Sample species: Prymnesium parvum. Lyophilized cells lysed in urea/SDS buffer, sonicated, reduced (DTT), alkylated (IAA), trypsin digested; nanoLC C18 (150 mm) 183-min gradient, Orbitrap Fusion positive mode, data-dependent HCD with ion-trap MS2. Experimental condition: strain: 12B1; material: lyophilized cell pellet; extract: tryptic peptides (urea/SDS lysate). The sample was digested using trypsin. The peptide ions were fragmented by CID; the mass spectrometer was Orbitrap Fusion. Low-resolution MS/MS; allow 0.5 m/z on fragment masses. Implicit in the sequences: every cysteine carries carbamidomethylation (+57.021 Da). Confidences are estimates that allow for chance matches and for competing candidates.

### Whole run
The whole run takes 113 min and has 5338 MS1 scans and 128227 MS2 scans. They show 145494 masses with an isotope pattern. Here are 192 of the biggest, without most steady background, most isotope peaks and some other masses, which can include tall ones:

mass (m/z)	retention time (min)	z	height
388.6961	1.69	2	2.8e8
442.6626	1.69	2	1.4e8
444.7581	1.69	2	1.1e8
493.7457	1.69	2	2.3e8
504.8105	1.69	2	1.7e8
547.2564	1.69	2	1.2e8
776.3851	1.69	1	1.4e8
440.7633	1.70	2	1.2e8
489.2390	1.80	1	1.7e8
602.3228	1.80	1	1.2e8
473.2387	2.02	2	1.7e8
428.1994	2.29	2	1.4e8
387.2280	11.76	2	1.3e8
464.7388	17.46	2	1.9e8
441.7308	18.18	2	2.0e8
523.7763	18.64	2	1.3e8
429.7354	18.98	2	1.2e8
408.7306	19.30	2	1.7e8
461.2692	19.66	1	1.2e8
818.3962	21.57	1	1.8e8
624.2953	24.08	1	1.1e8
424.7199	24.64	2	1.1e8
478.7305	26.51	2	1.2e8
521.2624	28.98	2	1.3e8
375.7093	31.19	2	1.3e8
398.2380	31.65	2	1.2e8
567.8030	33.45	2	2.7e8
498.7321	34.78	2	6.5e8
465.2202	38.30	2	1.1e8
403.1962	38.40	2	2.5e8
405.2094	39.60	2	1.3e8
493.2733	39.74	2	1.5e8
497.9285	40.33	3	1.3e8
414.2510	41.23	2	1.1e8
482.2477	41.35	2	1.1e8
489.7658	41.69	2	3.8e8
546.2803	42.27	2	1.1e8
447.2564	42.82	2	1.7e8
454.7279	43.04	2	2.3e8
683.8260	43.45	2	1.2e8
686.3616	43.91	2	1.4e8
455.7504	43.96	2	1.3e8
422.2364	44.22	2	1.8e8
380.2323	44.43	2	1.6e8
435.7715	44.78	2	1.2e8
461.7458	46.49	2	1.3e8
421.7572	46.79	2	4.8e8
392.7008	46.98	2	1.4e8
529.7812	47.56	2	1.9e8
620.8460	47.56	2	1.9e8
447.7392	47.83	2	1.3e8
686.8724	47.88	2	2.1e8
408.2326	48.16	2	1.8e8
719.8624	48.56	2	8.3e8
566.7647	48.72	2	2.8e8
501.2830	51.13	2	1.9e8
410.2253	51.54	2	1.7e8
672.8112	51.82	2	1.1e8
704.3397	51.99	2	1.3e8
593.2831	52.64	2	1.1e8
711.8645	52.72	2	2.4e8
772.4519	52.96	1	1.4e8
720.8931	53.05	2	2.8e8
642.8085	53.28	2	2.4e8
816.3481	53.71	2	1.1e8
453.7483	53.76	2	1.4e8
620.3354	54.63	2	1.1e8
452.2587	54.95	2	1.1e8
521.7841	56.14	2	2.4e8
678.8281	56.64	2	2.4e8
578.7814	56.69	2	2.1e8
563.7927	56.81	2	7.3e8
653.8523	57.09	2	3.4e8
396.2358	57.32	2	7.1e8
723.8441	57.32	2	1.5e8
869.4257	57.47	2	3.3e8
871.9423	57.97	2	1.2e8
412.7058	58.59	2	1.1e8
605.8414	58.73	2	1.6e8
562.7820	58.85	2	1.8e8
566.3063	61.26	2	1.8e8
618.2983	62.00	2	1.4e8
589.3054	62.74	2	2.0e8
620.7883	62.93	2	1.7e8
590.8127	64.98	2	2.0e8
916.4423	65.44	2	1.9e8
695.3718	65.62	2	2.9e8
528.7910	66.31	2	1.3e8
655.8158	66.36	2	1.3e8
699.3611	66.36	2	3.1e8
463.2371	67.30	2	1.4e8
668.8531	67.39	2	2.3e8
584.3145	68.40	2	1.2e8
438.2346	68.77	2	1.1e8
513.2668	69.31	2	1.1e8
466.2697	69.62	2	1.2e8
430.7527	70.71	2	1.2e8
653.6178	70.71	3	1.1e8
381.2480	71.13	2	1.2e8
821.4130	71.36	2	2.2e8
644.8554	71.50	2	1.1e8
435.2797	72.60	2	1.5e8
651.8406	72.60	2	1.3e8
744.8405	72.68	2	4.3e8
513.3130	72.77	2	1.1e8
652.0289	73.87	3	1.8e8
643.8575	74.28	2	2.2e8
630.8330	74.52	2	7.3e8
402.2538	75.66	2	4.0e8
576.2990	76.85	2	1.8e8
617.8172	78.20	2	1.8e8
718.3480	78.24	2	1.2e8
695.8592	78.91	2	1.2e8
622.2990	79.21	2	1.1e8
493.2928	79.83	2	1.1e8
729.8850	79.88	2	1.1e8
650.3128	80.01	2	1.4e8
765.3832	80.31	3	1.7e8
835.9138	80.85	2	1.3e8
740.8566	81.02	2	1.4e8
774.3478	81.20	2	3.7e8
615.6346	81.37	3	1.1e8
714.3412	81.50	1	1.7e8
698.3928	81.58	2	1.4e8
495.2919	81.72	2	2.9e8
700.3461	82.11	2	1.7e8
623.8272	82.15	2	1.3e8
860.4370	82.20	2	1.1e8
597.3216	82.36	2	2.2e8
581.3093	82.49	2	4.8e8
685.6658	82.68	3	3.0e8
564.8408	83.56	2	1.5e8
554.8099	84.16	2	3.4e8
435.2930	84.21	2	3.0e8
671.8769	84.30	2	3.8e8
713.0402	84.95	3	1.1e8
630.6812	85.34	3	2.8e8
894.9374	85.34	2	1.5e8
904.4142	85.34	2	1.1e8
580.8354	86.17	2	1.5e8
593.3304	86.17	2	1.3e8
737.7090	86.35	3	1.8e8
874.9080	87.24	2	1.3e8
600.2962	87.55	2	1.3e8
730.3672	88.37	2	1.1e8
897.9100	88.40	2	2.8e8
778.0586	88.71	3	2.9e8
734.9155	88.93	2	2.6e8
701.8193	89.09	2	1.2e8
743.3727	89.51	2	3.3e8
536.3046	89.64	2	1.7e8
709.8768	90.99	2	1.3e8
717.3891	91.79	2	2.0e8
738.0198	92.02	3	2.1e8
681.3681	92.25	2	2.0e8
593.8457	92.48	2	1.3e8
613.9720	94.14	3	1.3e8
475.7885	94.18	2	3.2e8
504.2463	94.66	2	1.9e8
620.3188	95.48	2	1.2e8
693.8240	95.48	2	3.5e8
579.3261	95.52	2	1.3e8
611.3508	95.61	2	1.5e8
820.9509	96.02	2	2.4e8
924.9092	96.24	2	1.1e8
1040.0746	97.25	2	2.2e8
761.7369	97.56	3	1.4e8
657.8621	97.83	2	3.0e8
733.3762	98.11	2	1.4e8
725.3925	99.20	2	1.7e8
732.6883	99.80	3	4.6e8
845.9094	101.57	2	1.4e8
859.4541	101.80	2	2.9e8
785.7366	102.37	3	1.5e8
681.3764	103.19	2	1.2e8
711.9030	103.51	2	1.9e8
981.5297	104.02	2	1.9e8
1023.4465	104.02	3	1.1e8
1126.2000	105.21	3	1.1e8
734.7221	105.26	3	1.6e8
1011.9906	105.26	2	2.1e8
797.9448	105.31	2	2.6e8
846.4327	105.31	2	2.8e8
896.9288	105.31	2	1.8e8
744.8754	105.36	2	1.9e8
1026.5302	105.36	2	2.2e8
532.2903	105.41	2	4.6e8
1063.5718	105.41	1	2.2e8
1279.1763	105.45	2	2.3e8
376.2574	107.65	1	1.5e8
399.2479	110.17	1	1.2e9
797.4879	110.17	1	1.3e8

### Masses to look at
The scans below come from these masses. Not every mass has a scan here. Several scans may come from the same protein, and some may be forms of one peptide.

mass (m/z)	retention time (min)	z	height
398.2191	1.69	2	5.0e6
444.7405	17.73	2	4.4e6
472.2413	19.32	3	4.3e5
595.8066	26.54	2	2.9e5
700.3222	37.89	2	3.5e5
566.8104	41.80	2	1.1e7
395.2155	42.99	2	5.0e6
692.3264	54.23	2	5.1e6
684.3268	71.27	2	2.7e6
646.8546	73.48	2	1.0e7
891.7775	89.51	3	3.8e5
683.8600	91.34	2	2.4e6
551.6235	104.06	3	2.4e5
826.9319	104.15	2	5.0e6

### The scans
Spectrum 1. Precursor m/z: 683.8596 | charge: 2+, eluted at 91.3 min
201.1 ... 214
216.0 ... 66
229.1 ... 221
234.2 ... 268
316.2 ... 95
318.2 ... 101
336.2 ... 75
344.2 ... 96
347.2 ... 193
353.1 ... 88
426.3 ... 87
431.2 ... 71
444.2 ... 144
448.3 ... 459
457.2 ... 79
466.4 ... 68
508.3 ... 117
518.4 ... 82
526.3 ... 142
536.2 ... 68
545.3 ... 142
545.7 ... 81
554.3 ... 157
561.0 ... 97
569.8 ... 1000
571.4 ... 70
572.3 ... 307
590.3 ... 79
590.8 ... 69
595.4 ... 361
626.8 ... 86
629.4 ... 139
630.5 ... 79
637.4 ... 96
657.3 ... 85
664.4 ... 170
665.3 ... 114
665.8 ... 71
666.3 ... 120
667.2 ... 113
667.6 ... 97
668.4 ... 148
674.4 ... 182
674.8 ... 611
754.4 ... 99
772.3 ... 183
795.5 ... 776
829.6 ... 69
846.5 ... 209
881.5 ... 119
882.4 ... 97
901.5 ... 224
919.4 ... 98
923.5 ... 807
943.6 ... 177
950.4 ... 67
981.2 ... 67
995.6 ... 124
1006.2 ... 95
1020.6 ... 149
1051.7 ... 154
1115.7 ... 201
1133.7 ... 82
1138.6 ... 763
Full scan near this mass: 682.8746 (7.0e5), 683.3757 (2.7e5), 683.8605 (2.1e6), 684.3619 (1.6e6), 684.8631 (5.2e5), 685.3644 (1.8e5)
Rank 1: DISQQISFTLSK (prob. 99%)
Ion assignments:
ion	m/z
y10²⁺	569.8
y8	923.5
y7	795.5
y10	1138.6
precursor-H2O²⁺	674.8
y4	448.3
y5	595.4
b5	572.3
y2	234.2
b8-H2O	901.5
b2	229.1
a2	201.1
b10-H2O	1115.7
y3	347.2
b7	772.3
b5-H2O	554.3
y9	1051.7
b9	1020.6
b4	444.2
y9²⁺	526.3
b7-H2O	754.4
b8	919.4
b3	316.2
b10	1133.7
y4-NH3	431.2
y2-H2O	216.0

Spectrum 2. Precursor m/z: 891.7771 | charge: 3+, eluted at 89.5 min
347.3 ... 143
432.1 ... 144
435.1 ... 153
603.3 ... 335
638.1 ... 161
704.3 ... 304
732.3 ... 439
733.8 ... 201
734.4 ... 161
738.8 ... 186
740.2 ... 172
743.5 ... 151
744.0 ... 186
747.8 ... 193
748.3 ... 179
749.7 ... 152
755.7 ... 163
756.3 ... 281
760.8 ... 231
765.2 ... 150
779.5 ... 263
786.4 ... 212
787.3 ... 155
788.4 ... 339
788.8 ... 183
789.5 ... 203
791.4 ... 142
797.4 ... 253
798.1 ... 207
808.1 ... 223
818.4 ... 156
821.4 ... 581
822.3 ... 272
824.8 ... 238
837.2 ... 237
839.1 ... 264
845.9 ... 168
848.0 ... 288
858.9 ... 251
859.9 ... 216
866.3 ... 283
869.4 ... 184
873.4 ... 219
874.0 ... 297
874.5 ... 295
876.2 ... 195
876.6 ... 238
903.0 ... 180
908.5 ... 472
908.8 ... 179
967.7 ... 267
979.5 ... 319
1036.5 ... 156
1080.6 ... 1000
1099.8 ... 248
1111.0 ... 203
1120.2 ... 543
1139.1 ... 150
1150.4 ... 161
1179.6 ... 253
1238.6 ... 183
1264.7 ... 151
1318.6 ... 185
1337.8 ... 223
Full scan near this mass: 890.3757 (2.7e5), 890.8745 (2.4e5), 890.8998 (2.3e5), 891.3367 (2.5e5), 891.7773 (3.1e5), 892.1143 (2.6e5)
Rank 1: SM[Oxidation]TVSSIM[Oxidation]TPADKLVTASPSFTLEK (prob. 90%)
Ion assignments:
ion	m/z
y10	1080.6
y7	821.4
y21²⁺	1120.2
y8	908.5
b15-H2O²⁺	788.4
y9	979.5
b7-H2O	704.3
b17-H2O²⁺	874.5
b16²⁺	848.0
y7 M+1	822.3
b15²⁺	797.4
y11	1179.6
b14²⁺	747.8
b14-H2O²⁺	738.8
b8	869.4
y17²⁺	903.0
b4	435.1

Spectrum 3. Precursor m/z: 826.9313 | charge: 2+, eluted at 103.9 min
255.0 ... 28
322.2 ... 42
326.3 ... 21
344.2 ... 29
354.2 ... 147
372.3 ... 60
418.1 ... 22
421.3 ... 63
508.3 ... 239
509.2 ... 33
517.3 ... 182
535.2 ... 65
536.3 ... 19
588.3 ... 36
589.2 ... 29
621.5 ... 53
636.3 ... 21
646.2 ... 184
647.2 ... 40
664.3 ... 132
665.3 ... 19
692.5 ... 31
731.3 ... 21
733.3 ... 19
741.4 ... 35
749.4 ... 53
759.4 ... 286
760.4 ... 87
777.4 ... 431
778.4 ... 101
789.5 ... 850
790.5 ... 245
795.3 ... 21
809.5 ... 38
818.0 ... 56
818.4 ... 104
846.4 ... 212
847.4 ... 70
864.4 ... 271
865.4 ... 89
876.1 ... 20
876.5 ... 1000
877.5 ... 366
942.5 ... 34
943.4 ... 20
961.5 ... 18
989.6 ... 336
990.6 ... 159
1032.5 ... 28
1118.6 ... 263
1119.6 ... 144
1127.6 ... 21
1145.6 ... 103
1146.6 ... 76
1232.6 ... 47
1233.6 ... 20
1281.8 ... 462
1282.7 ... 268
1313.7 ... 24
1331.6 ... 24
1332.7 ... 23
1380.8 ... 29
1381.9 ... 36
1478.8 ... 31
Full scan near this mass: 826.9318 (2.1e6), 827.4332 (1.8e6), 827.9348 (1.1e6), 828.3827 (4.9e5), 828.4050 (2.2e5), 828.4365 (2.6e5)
Rank 1: GGGTVYEISPALSVFR (prob. 99%)
Ion assignments:
ion	m/z
y8	876.5
y7	789.5
y11	1281.8
b8	777.4
y8 M+1	877.5
y9	989.6
b8-H2O	759.4
b9	864.4
y11 M+1	1282.7
y10	1118.6
y7 M+1	790.5
y4	508.3
b9-H2O	846.4
b7-H2O	646.2
b6-H2O	517.3
y9 M+1	990.6
b5-H2O	354.2
y10 M+1	1119.6
b7	664.3
b12	1145.6
b8 M+1	778.4
b9 M+1	865.4
b8-H2O M+1	760.4
b12 M+1	1146.6
b6	535.2
y3	421.3
b5	372.3
precursor-H2O²⁺	818.0
a8	749.4
y5	621.5
b13	1232.6
y2	322.2
b7-H2O M+1	647.2
y13²⁺	741.4
y4 M+1	509.2
y6	692.5
b15	1478.8
a5	344.2
y12	1380.8
b11	1032.5
b4-H2O	255.0
b14	1331.6
b14-H2O	1313.7
b14 M+1	1332.7
a7	636.3
b12-H2O	1127.6
b13 M+1	1233.6
b6 M+1	536.3
b7 M+1	665.3
b10	961.5

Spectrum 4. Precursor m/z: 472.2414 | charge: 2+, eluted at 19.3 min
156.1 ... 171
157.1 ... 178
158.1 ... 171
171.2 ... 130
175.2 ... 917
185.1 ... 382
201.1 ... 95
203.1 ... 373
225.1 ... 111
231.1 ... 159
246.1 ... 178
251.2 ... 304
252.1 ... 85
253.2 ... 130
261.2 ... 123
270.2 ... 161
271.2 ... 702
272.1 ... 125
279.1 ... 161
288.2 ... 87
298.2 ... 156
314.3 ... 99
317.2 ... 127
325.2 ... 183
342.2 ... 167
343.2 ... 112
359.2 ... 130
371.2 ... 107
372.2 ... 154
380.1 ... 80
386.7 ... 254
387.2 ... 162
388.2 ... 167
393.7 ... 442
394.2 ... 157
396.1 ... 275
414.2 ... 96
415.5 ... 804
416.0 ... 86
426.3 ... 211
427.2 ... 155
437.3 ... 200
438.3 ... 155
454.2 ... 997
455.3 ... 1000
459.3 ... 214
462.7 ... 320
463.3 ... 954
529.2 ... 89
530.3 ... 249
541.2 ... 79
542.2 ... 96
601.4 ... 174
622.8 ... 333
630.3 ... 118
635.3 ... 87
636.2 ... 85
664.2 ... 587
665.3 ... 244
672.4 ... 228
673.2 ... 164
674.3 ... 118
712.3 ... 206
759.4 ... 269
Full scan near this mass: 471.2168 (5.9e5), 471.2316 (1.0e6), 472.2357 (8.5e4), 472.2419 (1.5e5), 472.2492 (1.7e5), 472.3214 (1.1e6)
Rank 1: LAETGEAPR (prob. 40%); anything else (prob. 60%)
Ion assignments:
ion	m/z
precursor-H2O²⁺	463.3
y1	175.2
b2	185.1
y7	759.4
b7	672.4
b6	601.4
y6	630.3
y3	343.2
b3	314.3
y8²⁺	416.0
y7²⁺	380.1

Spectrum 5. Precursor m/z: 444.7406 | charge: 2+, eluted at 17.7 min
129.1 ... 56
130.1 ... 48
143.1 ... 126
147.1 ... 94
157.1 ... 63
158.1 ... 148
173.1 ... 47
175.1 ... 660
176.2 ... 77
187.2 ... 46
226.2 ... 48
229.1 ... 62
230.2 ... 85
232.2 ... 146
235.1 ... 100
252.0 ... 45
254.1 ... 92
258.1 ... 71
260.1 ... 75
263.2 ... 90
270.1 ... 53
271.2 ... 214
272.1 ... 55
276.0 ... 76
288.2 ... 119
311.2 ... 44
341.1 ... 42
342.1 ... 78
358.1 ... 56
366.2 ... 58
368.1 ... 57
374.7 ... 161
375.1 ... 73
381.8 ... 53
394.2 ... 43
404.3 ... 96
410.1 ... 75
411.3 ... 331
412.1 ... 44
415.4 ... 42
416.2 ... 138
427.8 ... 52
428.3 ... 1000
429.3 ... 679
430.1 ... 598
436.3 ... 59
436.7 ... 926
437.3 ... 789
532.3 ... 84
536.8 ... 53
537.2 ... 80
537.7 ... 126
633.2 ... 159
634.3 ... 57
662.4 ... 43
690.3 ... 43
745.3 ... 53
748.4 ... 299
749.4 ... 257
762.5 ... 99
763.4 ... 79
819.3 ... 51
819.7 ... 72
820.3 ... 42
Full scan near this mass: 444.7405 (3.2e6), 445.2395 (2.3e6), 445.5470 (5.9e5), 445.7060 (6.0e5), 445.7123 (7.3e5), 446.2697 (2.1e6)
Rank 1: unidentified

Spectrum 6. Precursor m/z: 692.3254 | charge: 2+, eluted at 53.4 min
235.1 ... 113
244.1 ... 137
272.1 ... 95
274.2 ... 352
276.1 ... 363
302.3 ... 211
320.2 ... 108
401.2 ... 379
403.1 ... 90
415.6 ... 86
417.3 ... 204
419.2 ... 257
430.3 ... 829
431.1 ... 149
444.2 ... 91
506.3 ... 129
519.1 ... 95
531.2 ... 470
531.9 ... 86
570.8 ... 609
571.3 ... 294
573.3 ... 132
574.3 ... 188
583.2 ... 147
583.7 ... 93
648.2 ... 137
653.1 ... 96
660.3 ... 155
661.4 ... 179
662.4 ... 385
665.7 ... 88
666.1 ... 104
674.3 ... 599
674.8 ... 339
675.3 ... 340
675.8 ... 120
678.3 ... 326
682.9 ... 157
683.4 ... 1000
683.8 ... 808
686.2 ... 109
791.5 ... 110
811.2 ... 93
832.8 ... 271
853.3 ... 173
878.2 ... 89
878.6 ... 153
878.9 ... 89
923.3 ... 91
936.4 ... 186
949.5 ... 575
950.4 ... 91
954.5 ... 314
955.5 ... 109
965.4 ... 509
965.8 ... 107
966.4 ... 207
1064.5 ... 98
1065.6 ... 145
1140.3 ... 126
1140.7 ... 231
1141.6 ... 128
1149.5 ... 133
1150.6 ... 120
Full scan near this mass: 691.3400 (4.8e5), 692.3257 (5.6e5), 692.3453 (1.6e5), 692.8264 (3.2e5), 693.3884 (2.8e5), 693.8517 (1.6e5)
Rank 1: SMTVSSIM[Oxidation]TPADK (prob. 99%)
Ion assignments:
ion	m/z
precursor-H2O²⁺	683.4
y4	430.3
y9	965.4
y5	531.2
b4-H2O	401.2
y6	678.3
b9	954.5
b4	419.2
b9-H2O	936.4
b8	853.3
y6-H2O	660.3
y8	878.6
y4 M+1	431.1
y2-H2O	244.1
b5	506.3
y7	791.5
b9 M+1	955.5
b3	320.2
y10	1064.5

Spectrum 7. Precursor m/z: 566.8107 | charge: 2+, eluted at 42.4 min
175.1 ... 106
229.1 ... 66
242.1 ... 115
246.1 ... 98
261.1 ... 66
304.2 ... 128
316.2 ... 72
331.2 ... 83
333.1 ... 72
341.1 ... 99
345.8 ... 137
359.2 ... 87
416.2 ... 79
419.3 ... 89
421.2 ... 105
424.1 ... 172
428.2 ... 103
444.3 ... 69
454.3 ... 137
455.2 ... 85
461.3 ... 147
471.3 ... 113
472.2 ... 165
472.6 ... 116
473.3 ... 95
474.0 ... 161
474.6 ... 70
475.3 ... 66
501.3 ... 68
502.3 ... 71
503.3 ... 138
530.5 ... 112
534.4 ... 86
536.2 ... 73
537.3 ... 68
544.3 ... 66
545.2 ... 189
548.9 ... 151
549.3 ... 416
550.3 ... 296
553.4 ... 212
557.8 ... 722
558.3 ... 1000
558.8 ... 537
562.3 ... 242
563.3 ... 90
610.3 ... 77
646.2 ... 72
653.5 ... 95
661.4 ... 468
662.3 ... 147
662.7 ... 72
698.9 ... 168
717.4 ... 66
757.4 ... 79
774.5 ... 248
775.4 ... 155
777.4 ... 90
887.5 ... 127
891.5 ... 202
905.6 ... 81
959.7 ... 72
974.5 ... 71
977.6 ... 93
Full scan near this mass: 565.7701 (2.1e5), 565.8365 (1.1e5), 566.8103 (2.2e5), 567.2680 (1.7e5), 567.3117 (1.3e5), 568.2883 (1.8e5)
Rank 1: TGSLLVTQEGK (prob. 99%)
Ion assignments:
ion	m/z
precursor-H2O²⁺	558.3
y6	661.4
y7	774.5
y5	562.3
b6-H2O	553.4
b5	472.2
y7 M+1	775.4
y4	461.3
y6 M+1	662.3
b5-H2O	454.3
y8	887.5
b4-H2O	341.1
b3	246.1
y5 M+1	563.3
b4	359.2
a4 or y6²⁺	331.2
y7-NH3	757.4
y3	333.1
y3-NH3	316.2
y9	974.5
y5-H2O	544.3
b3-NH3	229.1

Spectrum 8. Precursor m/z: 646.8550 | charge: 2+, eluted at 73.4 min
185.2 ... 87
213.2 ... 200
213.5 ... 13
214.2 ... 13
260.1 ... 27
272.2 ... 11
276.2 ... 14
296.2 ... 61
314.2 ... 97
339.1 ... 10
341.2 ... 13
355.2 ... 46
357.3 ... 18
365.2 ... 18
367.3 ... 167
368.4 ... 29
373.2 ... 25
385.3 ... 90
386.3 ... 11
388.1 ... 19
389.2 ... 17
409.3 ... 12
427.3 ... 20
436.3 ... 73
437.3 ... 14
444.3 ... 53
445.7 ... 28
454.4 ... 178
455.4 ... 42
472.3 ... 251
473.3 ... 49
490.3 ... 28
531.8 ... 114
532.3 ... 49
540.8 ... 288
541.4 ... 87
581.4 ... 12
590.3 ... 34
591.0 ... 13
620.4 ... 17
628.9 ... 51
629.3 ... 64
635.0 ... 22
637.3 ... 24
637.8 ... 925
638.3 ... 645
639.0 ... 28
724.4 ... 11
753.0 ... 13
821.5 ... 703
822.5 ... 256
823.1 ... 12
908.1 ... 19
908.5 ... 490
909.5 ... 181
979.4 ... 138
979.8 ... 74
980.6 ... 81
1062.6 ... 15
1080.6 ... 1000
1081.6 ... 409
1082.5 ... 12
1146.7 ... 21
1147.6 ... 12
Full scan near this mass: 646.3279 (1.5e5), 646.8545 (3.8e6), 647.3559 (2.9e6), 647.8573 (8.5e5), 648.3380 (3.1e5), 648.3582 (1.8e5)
Compared with scan 2, the neutral mass is about 1380.61 Da lighter. Recurring here: that scan's y7, y8, y9 and y10.
Rank 1: LVTASPSFTLEK (prob. 99%)
Ion assignments:
ion	m/z
y10	1080.6
precursor-H2O²⁺	637.8
y7	821.5
y8	908.5
y10 M+1	1081.6
y10²⁺	540.8
y7 M+1	822.5
b5	472.3
b2	213.2
y8 M+1	909.5
b5-H2O	454.4
b4-H2O	367.3
y9	979.4
y10-H2O²⁺	531.8
b3	314.2
b4	385.3
a2	185.2
b3-H2O	296.2
a5	444.3
b5-H2O M+1	455.4
y11²⁺	590.3
b4-H2O M+1	368.4
y8-H2O²⁺	445.7
y5	637.3
b11	1146.7
y2	276.2
b11 M+1	1147.6
b4 M+1	386.3

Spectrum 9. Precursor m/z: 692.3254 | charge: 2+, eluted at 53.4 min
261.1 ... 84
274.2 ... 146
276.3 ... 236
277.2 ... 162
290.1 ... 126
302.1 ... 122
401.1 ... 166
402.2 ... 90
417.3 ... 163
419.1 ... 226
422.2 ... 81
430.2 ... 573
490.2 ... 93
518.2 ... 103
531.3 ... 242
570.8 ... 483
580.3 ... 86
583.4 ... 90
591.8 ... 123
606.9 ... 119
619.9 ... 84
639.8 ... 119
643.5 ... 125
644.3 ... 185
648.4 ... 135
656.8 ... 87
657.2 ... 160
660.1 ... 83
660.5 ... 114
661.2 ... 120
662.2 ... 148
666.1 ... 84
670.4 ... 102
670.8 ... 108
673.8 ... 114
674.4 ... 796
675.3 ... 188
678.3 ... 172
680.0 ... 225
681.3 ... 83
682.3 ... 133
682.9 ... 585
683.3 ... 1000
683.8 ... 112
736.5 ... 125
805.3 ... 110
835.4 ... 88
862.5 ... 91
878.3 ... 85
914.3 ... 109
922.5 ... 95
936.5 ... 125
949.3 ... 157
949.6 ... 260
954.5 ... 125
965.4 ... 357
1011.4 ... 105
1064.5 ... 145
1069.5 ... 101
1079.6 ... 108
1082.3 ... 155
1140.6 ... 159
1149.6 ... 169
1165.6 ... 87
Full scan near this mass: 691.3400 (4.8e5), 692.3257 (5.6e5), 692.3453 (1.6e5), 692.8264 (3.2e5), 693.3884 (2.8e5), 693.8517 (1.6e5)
The same precursor as scan 6 and at about the same time. Shared peaks include that scan's b4, b9, y4, y5, y6, y9 and y10.
Rank 1: SMTVSSIM[Oxidation]TPADK (prob. 99%)
Ion assignments:
ion	m/z
precursor-H2O²⁺	683.3
y4	430.2
y9	965.4
y5	531.3
b4	419.1
y6	678.3
y10	1064.5
b9	954.5
b9-H2O	936.5
b3-H2O	302.1
y11²⁺	583.4
b8-H2O	835.4
y11	1165.6

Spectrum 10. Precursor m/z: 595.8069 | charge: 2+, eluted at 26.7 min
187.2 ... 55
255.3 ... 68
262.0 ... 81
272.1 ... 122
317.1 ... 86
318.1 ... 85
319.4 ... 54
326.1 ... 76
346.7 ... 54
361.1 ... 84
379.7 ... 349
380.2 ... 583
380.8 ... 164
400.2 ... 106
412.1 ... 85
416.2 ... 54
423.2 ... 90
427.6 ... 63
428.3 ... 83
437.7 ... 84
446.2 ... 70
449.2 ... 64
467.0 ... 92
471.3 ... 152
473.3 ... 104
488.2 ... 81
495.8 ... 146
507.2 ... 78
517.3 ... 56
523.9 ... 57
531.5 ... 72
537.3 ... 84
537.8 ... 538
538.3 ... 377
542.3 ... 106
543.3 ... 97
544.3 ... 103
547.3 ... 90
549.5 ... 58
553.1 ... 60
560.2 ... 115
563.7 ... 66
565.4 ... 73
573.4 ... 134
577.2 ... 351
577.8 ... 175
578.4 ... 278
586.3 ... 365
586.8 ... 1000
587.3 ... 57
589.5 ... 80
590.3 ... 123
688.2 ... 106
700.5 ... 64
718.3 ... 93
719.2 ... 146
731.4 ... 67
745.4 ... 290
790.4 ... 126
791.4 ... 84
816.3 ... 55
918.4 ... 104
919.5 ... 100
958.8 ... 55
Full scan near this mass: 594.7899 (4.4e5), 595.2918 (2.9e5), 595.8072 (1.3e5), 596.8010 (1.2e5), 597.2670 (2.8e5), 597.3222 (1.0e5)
Rank 1: LSSSAGGSAGQLR (prob. 99%)
Ion assignments:
ion	m/z
precursor-H2O²⁺	586.8
y8	745.4
y11²⁺	495.8
b7	560.2
b7-H2O	542.3
y7	688.2
y4	473.3
y5	544.3
b9	718.3
b5	446.2
y9	816.3
y3	416.2

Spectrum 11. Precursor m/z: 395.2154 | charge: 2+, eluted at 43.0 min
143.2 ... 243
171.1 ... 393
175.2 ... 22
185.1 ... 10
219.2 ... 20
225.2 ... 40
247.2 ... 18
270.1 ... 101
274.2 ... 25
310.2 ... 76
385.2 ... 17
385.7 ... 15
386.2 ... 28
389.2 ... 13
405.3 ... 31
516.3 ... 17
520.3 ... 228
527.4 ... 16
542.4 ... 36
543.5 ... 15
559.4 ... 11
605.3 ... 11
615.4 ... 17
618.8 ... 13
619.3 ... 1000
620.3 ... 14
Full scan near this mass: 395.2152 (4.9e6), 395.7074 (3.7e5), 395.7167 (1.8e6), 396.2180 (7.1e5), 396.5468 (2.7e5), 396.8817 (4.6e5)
Rank 1: AVVDMVR (prob. 99%)
Ion assignments:
ion	m/z
y5	619.3
b2	171.1
a2	143.2
y4	520.3
b3	270.1
y5²⁺	310.2
y3	405.3
precursor-H2O²⁺	386.2
y2	274.2
y1	175.2
b4	385.2
b5	516.3
y5 M+1	620.3

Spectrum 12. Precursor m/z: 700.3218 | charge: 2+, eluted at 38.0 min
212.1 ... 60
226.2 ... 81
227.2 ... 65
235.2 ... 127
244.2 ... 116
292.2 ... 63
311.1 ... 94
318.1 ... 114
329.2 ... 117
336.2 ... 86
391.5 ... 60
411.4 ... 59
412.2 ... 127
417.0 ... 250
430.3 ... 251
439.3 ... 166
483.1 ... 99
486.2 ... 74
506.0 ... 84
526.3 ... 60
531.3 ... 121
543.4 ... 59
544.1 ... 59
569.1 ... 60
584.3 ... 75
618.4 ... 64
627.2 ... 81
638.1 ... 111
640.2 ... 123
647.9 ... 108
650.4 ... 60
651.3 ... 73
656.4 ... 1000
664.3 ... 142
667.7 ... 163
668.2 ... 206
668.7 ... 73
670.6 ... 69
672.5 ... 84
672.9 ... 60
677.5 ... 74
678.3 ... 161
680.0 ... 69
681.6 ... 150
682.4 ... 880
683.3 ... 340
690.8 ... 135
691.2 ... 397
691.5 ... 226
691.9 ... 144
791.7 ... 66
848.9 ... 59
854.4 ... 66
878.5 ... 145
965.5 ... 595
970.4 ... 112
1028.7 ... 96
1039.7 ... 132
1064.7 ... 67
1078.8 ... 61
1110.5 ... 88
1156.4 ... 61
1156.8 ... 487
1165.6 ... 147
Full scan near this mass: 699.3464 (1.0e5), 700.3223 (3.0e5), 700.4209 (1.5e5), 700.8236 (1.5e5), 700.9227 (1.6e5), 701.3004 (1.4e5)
Against scan 6, this peptide measures about 15.99 Da heavier. The peaks in common include scan 6's y4, y5, y6, y8, y9 and y10. Moved by the same mass: scan 6's b3 to 336.2, b9 to 970.4.
Rank 1: SM[Oxidation]TVSSIM[Oxidation]TPADK (prob. 99%)
Ion assignments:
ion	m/z
y9	965.5
precursor-H2O²⁺	691.2
y4	430.3
y6	678.3
y11	1165.6
y8	878.5
b2	235.2
y5	531.3
y2-H2O	244.2
b3-H2O	318.1
b9	970.4
b3	336.2
y10	1064.7

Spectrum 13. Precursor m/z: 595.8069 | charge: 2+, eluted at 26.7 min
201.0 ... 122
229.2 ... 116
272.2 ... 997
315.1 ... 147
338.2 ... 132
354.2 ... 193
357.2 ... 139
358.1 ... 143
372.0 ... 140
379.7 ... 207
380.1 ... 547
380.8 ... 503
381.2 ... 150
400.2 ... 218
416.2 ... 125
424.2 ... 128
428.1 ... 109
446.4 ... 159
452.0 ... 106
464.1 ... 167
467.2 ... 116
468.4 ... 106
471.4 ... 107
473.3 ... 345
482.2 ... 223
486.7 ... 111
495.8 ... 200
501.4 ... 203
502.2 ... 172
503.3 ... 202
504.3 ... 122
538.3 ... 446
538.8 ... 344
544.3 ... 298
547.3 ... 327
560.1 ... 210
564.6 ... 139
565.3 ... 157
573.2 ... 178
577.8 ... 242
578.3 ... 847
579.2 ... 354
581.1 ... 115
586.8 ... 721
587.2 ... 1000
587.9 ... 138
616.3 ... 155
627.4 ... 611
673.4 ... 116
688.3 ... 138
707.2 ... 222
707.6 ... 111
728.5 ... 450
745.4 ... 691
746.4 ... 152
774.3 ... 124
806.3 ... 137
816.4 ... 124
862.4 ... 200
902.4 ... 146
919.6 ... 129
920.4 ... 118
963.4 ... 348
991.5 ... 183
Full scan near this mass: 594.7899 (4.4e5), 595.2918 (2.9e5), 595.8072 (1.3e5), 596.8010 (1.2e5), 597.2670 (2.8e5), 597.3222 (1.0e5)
The same precursor as scan 10 and at about the same time. The peaks in common include that scan's y3, y4, y5, y7, y8, y9 and y11²⁺.
Rank 1: LSSSAGGSAGQLR (prob. 99%)
Ion assignments:
ion	m/z
precursor-H2O²⁺	587.2
y8	745.4
y4	473.3
y5	544.3
b6	503.3
y11²⁺	495.8
y8 M+1	746.4
b4-H2O	357.2
y7	688.3
y3	416.2
y9	816.4
b2	201.0
b5-H2O	428.1

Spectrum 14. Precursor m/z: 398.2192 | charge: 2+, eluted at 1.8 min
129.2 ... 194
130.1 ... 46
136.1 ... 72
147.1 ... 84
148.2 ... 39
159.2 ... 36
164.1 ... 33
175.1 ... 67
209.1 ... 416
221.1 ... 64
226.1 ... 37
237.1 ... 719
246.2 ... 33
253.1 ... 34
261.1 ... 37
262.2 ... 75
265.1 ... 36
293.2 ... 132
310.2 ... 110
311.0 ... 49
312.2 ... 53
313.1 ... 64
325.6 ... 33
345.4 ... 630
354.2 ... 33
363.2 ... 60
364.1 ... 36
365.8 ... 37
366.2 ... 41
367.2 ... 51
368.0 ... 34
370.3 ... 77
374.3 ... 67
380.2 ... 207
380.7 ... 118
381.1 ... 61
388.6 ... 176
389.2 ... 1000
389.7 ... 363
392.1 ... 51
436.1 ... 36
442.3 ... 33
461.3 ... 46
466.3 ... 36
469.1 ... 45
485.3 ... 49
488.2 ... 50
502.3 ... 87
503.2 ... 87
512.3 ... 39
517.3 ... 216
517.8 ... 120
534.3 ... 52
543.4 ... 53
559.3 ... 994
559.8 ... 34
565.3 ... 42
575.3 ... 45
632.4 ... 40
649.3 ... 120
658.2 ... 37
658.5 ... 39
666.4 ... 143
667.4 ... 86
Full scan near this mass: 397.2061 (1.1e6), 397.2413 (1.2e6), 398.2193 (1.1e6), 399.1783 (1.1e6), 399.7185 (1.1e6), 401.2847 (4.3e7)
Rank 1: HVPVTDK (prob. 90%)
Ion assignments:
ion	m/z
precursor-H2O²⁺	389.2
y5	559.3
b2	237.1
a2	209.1
y1-H2O	129.2
b6	649.3
y1	147.1
y2	262.2
y3	363.2
b5	534.3

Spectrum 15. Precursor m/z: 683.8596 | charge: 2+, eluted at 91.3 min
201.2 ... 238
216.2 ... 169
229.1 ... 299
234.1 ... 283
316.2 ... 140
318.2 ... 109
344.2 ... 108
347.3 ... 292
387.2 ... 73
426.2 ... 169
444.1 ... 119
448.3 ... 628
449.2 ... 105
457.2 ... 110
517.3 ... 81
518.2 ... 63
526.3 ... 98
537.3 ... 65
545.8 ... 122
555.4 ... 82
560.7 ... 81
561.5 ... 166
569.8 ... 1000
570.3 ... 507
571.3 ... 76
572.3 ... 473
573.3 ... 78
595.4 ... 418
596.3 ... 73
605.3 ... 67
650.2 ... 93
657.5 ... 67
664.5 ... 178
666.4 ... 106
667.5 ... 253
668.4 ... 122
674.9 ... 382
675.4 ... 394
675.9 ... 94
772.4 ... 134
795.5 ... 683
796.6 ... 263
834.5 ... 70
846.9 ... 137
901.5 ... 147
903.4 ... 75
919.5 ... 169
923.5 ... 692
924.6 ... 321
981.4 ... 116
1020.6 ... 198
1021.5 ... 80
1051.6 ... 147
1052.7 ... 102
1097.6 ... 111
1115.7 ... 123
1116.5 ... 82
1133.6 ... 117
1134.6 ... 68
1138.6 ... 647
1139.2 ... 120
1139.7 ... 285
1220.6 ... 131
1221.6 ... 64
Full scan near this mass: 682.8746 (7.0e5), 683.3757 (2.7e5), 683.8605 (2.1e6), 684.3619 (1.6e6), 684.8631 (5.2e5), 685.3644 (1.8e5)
The same precursor as scan 1 and at about the same time. Recurring here: scan 1's y4, y5, y7, y8, y9, y9²⁺, y10 and y10²⁺.
Rank 1: DISQQISFTLSK (prob. 99%)
Ion assignments:
ion	m/z
y10²⁺	569.8
y8	923.5
y7	795.5
y10	1138.6
y4	448.3
b5	572.3
y5	595.4
precursor-H2O²⁺	675.4
y8 M+1	924.6
b2	229.1
y3	347.3
y2	234.1
y7 M+1	796.6
b6-H2O	667.5
a2	201.2
b9	1020.6
b4-H2O	426.2
b8	919.5
y2-H2O	216.2
b8-H2O	901.5
y9	1051.6
b3	316.2
b7	772.4
b11	1220.6
b10-H2O	1115.7
b10	1133.6
y4 M+1	449.2
y9 M+1	1052.7
y9²⁺	526.3
b10-H2O M+1	1116.5
b5-NH3	555.4
b9 M+1	1021.5
b5 M+1	573.3
y5 M+1	596.3
b10 M+1	1134.6
a6	657.5
b11 M+1	1221.6

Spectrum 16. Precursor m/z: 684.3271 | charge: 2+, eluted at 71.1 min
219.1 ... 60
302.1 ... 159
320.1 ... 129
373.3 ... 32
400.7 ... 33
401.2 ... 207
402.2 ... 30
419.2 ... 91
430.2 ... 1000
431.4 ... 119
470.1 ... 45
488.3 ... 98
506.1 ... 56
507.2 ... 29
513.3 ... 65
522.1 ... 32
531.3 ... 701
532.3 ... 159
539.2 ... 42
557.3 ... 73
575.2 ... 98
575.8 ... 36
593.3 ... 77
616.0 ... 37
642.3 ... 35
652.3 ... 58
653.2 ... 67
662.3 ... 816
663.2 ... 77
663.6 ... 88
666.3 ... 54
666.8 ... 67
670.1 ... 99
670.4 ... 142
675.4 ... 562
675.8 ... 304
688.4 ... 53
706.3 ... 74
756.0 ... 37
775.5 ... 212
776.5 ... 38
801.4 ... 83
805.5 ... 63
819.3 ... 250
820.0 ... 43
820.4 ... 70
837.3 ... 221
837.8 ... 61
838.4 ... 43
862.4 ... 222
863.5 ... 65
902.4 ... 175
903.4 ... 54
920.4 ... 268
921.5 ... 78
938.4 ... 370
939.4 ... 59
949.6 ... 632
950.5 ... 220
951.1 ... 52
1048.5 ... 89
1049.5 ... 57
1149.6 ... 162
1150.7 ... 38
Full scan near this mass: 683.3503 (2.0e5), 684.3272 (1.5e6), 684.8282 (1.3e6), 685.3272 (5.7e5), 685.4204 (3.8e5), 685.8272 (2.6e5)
Against scan 6, this peptide measures about 16.00 Da lighter. Shared peaks include scan 6's b3, b4, b5, y4 and y5. Moved by the same mass: scan 6's b8 to 837.3, b9 to 938.4, y6 to 662.3, y7 to 775.5, y8 to 862.4.
Rank 1: SMTVSSIMTPADK (prob. 99%)
Ion assignments:
ion	m/z
y4	430.2
y6	662.3
y5	531.3
y9	949.6
precursor-H2O²⁺	675.4
b9	938.4
b9-H2O	920.4
b8-H2O	819.3
y8	862.4
b8	837.3
y9 M+1	950.5
y7	775.5
b4-H2O	401.2
y11	1149.6
b3-H2O	302.1
y5 M+1	532.3
b3	320.1
b6-H2O	575.2
b5-H2O	488.3
b4	419.2
y10	1048.5
b9-H2O M+1	921.5
b6	593.3
y6 M+1	663.2
b7	706.3
y5-H2O	513.3
y8 M+1	863.5
b2	219.1
b9 M+1	939.4
y10 M+1	1049.5
b5	506.1
b7-H2O	688.4
y11 M+1	1150.7
y7 M+1	776.5

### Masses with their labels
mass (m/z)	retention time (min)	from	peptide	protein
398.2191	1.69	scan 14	HVPVTDK	CBS domain-containing protein (A0AB34J731)
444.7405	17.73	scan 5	not assigned	-
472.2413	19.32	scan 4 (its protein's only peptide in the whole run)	LAETGEAPR (only a guess)	UBX domain-containing protein (A0AB34J1S0), if the peptide is right (rests on one peptide)
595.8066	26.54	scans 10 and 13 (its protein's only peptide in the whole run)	LSSSAGGSAGQLR	TsaA-like domain-containing protein (A0AB34J6C3) (rests on one peptide)
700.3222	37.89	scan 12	SM[Oxidation]TVSSIM[Oxidation]TPADK	CBS domain-containing protein (A0AB34J731)
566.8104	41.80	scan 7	TGSLLVTQEGK	CBS domain-containing protein (A0AB34J731)
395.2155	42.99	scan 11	AVVDMVR	CBS domain-containing protein (A0AB34J731)
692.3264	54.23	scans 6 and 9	SMTVSSIM[Oxidation]TPADK	CBS domain-containing protein (A0AB34J731)
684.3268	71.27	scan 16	SMTVSSIMTPADK	CBS domain-containing protein (A0AB34J731)
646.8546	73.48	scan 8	LVTASPSFTLEK	CBS domain-containing protein (A0AB34J731)
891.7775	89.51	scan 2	SM[Oxidation]TVSSIM[Oxidation]TPADKLVTASPSFTLEK	CBS domain-containing protein (A0AB34J731)
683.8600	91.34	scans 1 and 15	DISQQISFTLSK	CBS domain-containing protein (A0AB34J731)
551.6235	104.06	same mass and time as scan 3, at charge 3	GGGTVYEISPALSVFR	CBS domain-containing protein (A0AB34J731)
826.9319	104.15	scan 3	GGGTVYEISPALSVFR	CBS domain-containing protein (A0AB34J731)

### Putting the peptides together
- Scans 1, 2, 3, 6, 7, 8, 9, 11, 12, 14, 15 and 16: 8 peptides of CBS domain-containing protein (AB1Y20_004148, A0AB34J731). These scans cover residues 45-67, 70-80, 103-127, 156-167 and 278-284 of its 303 residues.